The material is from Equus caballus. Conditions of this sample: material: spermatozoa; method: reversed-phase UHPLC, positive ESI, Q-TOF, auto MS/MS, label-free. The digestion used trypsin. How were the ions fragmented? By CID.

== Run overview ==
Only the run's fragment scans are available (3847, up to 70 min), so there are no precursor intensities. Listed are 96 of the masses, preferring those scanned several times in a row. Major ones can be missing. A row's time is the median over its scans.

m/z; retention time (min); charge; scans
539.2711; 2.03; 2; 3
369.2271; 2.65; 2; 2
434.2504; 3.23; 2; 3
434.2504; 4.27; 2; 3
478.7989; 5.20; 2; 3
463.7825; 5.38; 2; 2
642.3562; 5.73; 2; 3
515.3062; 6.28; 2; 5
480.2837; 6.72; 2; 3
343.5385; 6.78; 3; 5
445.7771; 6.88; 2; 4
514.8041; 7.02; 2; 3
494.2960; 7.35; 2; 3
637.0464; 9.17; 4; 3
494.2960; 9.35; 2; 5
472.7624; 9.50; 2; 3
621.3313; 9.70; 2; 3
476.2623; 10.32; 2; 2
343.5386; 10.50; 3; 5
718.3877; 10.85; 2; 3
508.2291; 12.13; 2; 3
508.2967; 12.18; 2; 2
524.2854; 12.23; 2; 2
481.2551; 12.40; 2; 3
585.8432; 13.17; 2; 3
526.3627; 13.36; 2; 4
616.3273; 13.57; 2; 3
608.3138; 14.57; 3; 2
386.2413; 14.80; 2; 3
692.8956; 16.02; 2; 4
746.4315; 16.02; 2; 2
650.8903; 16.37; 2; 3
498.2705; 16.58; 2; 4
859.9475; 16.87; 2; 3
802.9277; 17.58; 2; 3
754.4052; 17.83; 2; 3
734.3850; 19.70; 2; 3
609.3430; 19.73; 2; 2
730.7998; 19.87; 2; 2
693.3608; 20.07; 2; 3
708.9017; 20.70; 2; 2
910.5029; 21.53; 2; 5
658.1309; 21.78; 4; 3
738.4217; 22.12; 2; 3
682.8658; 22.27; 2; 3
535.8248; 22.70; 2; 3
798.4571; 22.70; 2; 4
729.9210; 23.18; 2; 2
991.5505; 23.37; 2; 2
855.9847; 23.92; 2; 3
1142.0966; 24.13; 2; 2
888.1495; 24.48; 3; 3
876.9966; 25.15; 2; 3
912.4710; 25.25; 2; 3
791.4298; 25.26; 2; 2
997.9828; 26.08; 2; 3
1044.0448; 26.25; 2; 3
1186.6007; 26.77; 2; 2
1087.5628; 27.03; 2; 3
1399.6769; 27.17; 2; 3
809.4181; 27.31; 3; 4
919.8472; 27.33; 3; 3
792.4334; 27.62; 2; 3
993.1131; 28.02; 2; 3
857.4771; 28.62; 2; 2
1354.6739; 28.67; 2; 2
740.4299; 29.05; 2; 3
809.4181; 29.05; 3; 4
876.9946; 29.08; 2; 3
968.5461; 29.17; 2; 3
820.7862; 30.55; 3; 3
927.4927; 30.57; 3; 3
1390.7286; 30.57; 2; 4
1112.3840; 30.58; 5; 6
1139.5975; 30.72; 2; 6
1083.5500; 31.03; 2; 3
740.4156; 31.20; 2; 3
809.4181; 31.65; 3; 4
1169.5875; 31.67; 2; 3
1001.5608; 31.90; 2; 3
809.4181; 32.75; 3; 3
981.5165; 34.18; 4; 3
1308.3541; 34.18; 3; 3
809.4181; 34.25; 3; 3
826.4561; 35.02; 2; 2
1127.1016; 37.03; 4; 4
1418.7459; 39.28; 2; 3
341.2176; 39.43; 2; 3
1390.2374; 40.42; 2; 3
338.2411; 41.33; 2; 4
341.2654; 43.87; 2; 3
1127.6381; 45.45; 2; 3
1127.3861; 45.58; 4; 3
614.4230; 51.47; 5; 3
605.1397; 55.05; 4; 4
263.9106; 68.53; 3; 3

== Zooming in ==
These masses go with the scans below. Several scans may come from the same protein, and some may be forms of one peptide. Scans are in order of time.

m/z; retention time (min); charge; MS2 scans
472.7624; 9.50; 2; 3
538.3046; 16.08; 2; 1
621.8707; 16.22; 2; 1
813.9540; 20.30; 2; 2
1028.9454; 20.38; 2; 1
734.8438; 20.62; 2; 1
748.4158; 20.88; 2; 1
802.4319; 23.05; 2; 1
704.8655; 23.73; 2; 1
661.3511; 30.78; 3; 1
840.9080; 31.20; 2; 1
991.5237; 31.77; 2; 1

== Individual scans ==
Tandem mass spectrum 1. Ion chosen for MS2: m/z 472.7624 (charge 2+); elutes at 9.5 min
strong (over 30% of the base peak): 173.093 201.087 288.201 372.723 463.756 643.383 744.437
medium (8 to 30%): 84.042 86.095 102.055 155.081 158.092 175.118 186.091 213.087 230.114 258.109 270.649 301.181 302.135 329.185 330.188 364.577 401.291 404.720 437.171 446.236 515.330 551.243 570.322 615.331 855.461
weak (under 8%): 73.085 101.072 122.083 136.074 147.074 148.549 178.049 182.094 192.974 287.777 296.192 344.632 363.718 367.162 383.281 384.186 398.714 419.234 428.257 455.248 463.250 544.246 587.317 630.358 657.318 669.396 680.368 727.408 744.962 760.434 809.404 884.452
Matched peaks: y1 +R (175.118), y2 +I (288.201), y3 +L (401.291), y4 +N (515.330), y5 +Q (643.383), y6 +T (744.437), y6 2+ (372.723), b2 +AE (201.087), b3 +T (302.135), b5 +QN (544.246), b6 +L (657.318), y1-NH3 (158.092), y6-NH3 (727.408), y6-H2O 2+ (363.718), y7-H2O (855.461), a2 (173.093), prec-H2O 2+ (463.756), int TQ (230.114), imm(L/I) (86.095), imm(Q) (101.072), imm(E) (102.055)
Proposed sequence: AETQNLIR, 0.99
Source protein: Sperm equatorial segment protein 1 (SPESP1, A0A3Q2HFA8)

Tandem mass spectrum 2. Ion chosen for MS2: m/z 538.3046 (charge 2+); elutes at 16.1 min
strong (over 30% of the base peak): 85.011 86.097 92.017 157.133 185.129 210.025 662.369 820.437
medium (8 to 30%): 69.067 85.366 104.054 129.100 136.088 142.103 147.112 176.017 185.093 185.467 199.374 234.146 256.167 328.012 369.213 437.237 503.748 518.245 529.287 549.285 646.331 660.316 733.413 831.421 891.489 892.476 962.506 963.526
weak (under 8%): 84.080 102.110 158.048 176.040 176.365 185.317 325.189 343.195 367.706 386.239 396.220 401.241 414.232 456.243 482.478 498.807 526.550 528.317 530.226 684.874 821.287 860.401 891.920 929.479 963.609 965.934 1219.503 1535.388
Matched peaks: y1 +K (147.112), y2 +S (234.146), y5 +SDI (549.285), y6 +L (662.369), y7 +A (733.413), y8 +S (820.437), y9 +A (891.489), y10 +A (962.506), b2 +IA (185.129), b3 +A (256.167), b4 +S (343.195), b5 +A (414.232), b10 (929.479), y1-H2O (129.100), y9-H2O 2+ (437.237), b4-H2O (325.189), b5-H2O (396.220), a2 (157.133), a5 (386.239), prec-H2O 2+ (529.287), imm(K-NH3) (84.080), imm(L/I) (86.097)
Proposed sequence: IAASALSDISK, 0.99
Source protein: Sperm-associated antigen 6 (SPAG6, F6SVJ0)

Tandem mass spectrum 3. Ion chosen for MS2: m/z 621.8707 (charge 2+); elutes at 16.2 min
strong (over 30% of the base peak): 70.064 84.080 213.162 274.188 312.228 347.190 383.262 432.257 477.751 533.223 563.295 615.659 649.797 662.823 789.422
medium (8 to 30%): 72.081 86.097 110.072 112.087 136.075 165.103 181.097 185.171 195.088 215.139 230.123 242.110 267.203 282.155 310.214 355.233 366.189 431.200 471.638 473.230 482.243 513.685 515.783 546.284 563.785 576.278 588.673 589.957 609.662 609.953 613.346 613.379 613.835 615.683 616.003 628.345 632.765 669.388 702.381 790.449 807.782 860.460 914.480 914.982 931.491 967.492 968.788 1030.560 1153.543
Matched peaks: y4 (432.257), y8 (702.381), y9 +S (789.422), y10 +A (860.460), y11 +A (931.491), y12 +V (1030.560), y12 2+ (515.783), b2 +VL (213.162), b3 +V (312.228), b4 +A (383.262), y11-NH3 (914.480), prec-NH3 2+ (613.346), int LVAA (355.233), imm(V) (72.081), imm(L/I) (86.097), imm(R-NH3) (112.087)
Proposed sequence: VLVAASAAGASGLR, 0.90
Source protein: Family with sequence similarity 185 member A (FAM185A, A0A9L0TC60)

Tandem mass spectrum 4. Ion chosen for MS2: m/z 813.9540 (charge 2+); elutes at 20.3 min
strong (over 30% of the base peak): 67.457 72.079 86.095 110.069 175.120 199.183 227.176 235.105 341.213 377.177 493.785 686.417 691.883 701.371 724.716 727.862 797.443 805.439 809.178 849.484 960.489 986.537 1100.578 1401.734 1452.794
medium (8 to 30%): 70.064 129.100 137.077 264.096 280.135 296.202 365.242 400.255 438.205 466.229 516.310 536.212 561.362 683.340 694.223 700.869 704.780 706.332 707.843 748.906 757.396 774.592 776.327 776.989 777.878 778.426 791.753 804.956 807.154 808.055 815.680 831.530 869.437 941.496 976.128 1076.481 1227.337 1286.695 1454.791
Matched peaks: y1 +R (175.120), y4 +LID (516.310), y6 +GL (686.417), y7 +Y (849.484), y8 +H (986.537), y9 +N (1100.578), y11 +SV (1286.695), y12 2+ +N (700.869), y13 2+ +I (757.396), b2 +LI (227.176), b3 +N (341.213), b7 (778.426), b8 +Y (941.496), b13 (1452.794), y13-NH3 2+ (748.906), a2 (199.183), prec-H2O 2+ (804.956), prec-NH3 2+ (805.439), imm(V) (72.079), imm(L/I) (86.095), imm(H) (110.069)
Proposed sequence: LINSVNHYGLLIDR, 0.99
Source protein: 5'-nucleotidase, cytosolic IB (NT5C1B, F7AJ59)

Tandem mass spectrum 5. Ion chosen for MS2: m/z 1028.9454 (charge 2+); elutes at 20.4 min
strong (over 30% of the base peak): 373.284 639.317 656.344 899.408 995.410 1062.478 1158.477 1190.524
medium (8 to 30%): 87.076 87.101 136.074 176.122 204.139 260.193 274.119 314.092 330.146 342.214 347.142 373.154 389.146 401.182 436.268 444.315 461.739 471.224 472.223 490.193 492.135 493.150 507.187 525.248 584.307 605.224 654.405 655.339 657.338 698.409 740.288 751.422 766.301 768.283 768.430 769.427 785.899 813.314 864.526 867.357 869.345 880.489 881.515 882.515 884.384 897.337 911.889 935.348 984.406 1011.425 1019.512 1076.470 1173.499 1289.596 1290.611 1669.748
Matched peaks: y4 (525.248), y7 +PNY (899.408), y8 +Y (1062.478), y9 +Q (1190.524), y10 +V (1289.596), b2 +IC(cam) (274.119), b3 +D (389.146), b4 +T (490.193), b5 +D (605.224), b6 +Y (768.283), b7 +V (867.357), b8 +Q (995.410), b9 +Y (1158.477), y9-NH3 (1173.499), a6 (740.288), int C(cam)DTD (492.135), imm(Y) (136.074)
Proposed sequence: IC(cam)DTDYVQYPNYC(cam)AFK, 0.99
Source protein: Acrosin-binding protein (ACRBP, A0A9L0R2I4)

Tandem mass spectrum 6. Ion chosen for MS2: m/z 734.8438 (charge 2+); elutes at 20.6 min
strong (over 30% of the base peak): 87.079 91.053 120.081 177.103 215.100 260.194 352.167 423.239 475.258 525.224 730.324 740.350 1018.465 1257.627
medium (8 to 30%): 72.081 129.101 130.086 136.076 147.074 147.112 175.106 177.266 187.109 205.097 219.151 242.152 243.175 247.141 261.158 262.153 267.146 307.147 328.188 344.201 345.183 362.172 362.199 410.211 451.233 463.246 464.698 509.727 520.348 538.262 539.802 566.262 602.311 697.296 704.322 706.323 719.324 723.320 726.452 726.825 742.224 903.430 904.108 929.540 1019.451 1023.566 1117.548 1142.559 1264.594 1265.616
Matched peaks: y1 +K (147.112), y2 +N (261.158), y3 +T (362.199), y4 +T (463.246), y6 +YN (740.350), y7 +Y (903.430), y8 +D (1018.465), y8 2+ (509.727), y10 +FV (1264.594), y11 2+ +F (706.323), b2 +GF (205.097), b3 +F (352.167), b4 +V (451.233), b5 +D (566.262), y1-H2O (129.101), y1-NH3 (130.086), y3-NH3 (345.183), y6-NH3 (723.320), y6-NH3 2+ (362.172), a2 (177.103), a4 (423.239), a5 (538.262), imm(V) (72.081), imm(F) (120.081), imm(Y) (136.076)
Proposed sequence: GFFVDYYNTTNK, 0.99
Source protein: A-kinase anchoring protein 3 (AKAP3, A0A3Q2HIA1)

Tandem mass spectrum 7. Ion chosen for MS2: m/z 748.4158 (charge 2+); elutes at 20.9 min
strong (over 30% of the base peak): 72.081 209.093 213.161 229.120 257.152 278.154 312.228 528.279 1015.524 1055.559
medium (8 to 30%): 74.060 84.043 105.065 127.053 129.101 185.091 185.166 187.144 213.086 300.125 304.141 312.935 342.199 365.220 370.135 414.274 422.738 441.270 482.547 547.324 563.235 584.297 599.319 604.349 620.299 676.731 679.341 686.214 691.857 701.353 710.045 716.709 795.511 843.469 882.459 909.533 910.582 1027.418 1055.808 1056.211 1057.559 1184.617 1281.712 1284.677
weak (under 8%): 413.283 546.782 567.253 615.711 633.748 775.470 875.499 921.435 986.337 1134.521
Matched peaks: y2 +MK (278.154), y5 +VAV (547.324), y6 +G (604.349), y9 +PAA (843.469), y11 +PD (1055.559), y11 2+ (528.279), y12 +E (1184.617), b2 +VL (213.161), b3 +V (312.228), b4 +E (441.270), y1-H2O (129.101), y12-NH3 2+ (584.297), a2 (185.166), imm(V) (72.081), imm(E-H2O) (84.043)
Proposed sequence: VLVEPDPAAGVAVMK, 0.99
Source protein: Enoyl-CoA delta isomerase 1, mitochondrial (ECI1, A0A9L0T0L9)

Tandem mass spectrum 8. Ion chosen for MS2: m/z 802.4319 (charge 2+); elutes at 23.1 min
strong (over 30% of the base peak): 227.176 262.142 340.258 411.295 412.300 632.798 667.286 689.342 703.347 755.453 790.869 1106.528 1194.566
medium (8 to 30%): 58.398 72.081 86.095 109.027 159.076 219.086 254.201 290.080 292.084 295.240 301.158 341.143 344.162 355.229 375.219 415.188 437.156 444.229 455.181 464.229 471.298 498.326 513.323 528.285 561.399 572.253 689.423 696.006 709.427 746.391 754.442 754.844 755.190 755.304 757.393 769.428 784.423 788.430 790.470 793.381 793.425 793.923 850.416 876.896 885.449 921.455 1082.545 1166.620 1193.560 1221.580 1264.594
Matched peaks: y2 +DK (262.142), y3 +L (375.219), y6 +PC(cam)A (703.347), y7 +F (850.416), y8 +A (921.455), y10 +GQ (1106.528), y11 +S (1193.560), y12 +A (1264.594), y12 2+ (632.798), y13 2+ +L (689.342), b2 +LL (227.176), b3 +L (340.258), b4 +A (411.295), b5 +S (498.326), b8 +GQA (754.442), prec-H2O 2+ (793.425), prec-NH3 2+ (793.923), int AS (159.076), imm(L/I) (86.095)
Proposed sequence: LLLASGQAFPC(cam)ALDK, 0.99
Source protein: Actin related protein T2 (ACTRT2, F7DVW3)

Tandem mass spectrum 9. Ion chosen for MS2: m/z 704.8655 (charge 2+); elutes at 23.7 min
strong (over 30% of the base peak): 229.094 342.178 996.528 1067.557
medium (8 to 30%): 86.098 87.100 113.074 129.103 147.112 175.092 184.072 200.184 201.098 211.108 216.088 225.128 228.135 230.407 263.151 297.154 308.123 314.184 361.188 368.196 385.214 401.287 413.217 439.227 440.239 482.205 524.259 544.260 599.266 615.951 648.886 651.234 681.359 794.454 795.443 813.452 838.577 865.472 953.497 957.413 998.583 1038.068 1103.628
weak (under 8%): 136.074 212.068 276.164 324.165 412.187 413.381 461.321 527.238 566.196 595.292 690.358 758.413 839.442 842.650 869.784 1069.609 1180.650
Matched peaks: y3 +TYR (439.227), y5 +EL (681.359), y6 +L (794.454), y7 +A (865.472), y8 +M (996.528), y9 +A (1067.557), y10 +I (1180.650), b2 +NN (229.094), b3 +I (342.178), b4 +A (413.217), b5 +M (544.260), b2-NH3 (212.068), b3-H2O (324.165), b5-NH3 (527.238), a2 (201.098), a3 (314.184), int NI (228.135), imm(L/I) (86.098), imm(Y) (136.074)
Proposed sequence: NNIAMALELTYR, 0.99
Source protein: ATP synthase subunit b (ATP5PB, A0A9L0TAR1)

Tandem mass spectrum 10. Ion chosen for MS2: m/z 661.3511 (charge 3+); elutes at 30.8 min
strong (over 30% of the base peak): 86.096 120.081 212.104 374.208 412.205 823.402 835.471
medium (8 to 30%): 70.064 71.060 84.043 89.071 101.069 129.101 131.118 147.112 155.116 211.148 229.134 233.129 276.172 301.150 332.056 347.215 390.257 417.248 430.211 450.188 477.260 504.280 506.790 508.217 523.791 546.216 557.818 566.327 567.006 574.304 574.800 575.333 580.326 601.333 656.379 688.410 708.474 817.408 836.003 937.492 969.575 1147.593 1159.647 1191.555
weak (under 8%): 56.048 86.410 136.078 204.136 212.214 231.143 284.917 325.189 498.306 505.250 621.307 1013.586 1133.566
Matched peaks: y1 +K (147.112), y2 +G (204.136), y7 (823.402), y7 2+ (412.205), y10 +PNL (1147.593), y10 2+ (574.304), b2 +FK (276.172), b4 +LD (504.280), b6 +LA (688.410), b7 +F (835.471), b9 2+ +PN (523.791), b10 +L (1159.647), b10 2+ (580.326), y1-H2O (129.101), y3-H2O (301.150), int PN (212.104), int PNL (325.189), int LPY (374.208), int AFPN (430.211), int PYLM (505.250), imm(P) (70.064), imm(L/I) (86.096), imm(F) (120.081), imm(Y) (136.078), y10 2+ isotope (574.800)
Proposed sequence: FKLDLAFPNLPYLMDGK, 0.99
Source protein: Glutathione S-transferase (A0A9L0SB09)

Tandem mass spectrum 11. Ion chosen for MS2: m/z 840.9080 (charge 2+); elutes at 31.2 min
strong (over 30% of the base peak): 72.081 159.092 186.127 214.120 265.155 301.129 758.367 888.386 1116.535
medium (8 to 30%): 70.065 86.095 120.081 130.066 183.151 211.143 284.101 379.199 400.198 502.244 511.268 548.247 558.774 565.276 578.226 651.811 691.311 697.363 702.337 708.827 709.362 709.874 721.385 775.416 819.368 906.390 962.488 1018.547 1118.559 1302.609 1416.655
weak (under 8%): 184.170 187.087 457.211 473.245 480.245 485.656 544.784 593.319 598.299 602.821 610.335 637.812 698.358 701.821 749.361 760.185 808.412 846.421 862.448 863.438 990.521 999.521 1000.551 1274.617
Matched peaks: none made
Proposed sequence: unidentified

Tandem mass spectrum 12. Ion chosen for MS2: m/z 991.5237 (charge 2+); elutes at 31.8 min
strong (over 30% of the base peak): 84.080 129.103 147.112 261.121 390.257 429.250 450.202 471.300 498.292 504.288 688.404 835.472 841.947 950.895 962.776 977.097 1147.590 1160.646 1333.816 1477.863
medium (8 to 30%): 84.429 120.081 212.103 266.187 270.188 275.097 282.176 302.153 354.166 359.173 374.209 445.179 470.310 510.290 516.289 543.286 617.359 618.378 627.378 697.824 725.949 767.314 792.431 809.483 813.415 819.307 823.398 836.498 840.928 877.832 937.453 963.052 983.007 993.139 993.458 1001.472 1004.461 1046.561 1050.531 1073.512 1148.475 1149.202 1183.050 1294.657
Same neutral mass as scan 10, in a different charge state. Recurring here: scan 10's b4, b6, b7, y1, y7 and y10.
Matched peaks: y1 +K (147.112), y4 +MDG (450.202), y7 +PYL (823.398), y9 +NL (1050.531), y10 +P (1147.590), y11 +F (1294.657), b4 (504.288), b5 +L (617.359), b6 +A (688.404), b7 +F (835.472), b9 +PN (1046.561), y1-H2O (129.103), prec-NH3 2+ (983.007), int FPN (359.173), int LPY (374.209), int LAFP (429.250), imm(K-NH3) (84.080), imm(F) (120.081)
Proposed sequence: FKLDLAFPNLPYLMDGK, 0.99
Source protein: Glutathione S-transferase (A0A9L0SB09)

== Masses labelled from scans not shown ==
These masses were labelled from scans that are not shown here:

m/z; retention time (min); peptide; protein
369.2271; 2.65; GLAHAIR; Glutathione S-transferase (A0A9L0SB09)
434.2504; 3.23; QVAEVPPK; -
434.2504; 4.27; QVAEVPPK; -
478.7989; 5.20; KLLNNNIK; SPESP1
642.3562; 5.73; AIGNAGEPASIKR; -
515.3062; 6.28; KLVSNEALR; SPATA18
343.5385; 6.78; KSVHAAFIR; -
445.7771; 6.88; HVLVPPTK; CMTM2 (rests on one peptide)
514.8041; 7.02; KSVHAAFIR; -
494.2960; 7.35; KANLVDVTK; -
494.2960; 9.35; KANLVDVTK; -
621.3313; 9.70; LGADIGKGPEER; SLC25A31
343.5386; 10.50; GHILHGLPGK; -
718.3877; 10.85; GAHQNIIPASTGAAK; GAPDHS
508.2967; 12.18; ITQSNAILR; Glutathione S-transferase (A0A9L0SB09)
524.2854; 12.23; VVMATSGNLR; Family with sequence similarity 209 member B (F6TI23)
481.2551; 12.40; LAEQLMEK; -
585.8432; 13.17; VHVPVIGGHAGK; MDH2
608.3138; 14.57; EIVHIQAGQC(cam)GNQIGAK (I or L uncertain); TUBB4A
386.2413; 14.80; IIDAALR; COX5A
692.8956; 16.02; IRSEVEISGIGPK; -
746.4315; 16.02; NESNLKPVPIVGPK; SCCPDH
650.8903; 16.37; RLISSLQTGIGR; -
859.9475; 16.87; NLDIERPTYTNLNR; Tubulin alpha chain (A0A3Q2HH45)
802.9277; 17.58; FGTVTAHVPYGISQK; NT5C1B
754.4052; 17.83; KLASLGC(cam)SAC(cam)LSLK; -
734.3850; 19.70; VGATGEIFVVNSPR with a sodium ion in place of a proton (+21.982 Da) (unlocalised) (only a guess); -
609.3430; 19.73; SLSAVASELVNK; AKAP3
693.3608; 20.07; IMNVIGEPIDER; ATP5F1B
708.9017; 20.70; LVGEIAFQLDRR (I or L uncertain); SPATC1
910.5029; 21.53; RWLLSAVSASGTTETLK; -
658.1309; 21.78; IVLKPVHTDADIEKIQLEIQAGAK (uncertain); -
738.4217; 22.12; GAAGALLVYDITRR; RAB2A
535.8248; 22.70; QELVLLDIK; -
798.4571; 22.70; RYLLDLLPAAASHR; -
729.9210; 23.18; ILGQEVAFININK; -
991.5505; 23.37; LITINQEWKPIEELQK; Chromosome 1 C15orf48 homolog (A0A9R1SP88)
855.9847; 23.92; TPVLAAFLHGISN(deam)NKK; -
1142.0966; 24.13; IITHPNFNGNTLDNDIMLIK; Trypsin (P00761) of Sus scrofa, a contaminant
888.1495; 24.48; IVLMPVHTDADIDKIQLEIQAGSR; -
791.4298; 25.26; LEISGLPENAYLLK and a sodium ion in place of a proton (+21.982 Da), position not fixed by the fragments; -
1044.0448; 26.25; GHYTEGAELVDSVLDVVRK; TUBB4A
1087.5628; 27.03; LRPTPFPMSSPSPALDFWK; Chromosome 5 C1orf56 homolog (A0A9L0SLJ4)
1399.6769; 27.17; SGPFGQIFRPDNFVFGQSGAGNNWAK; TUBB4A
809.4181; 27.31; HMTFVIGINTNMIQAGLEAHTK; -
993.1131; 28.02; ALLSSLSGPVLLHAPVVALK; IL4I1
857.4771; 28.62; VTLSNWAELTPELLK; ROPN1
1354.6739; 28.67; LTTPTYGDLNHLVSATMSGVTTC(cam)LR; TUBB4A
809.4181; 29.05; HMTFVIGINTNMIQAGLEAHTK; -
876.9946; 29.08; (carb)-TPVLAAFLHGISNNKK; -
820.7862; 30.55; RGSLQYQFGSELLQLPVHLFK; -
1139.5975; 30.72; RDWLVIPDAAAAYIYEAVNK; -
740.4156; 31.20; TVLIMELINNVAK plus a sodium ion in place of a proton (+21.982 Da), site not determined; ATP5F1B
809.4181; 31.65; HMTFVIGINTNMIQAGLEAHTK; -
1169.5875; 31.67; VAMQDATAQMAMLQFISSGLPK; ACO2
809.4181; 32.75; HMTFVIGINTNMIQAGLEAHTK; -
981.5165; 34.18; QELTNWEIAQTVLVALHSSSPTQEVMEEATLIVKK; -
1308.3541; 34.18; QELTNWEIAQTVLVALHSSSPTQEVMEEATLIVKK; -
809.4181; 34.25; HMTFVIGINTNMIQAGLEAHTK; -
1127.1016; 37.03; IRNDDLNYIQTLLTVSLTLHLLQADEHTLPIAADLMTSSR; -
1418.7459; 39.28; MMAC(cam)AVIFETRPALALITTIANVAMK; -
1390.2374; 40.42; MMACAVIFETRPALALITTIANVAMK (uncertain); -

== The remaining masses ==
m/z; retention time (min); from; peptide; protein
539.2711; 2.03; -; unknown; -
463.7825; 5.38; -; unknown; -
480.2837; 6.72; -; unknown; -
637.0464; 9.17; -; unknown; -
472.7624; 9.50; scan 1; AETQNLIR; SPESP1
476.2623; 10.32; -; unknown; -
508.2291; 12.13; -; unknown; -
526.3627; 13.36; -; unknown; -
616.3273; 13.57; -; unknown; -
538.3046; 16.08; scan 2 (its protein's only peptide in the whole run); IAASALSDISK; SPAG6 (rests on one peptide)
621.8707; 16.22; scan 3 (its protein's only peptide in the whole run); VLVAASAAGASGLR; FAM185A (rests on one peptide)
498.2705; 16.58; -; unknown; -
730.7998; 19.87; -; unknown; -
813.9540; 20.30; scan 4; LINSVNHYGLLIDR; NT5C1B
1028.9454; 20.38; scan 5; IC(cam)DTDYVQYPNYC(cam)AFK; ACRBP
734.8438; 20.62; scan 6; GFFVDYYNTTNK; AKAP3
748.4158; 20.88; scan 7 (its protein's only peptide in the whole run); VLVEPDPAAGVAVMK; ECI1 (rests on one peptide)
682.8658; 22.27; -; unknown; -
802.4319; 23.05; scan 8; LLLASGQAFPC(cam)ALDK; ACTRT2
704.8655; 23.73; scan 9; NNIAMALELTYR; ATP5PB
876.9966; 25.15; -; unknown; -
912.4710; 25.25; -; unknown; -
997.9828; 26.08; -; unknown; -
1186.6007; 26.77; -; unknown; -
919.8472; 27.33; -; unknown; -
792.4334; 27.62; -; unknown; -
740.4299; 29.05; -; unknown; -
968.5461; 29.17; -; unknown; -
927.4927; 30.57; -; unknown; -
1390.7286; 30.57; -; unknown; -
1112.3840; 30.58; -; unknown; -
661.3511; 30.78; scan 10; FKLDLAFPNLPYLMDGK; Glutathione S-transferase (A0A9L0SB09)
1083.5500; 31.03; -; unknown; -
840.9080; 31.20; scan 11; unknown; -
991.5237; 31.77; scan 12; FKLDLAFPNLPYLMDGK; Glutathione S-transferase (A0A9L0SB09)
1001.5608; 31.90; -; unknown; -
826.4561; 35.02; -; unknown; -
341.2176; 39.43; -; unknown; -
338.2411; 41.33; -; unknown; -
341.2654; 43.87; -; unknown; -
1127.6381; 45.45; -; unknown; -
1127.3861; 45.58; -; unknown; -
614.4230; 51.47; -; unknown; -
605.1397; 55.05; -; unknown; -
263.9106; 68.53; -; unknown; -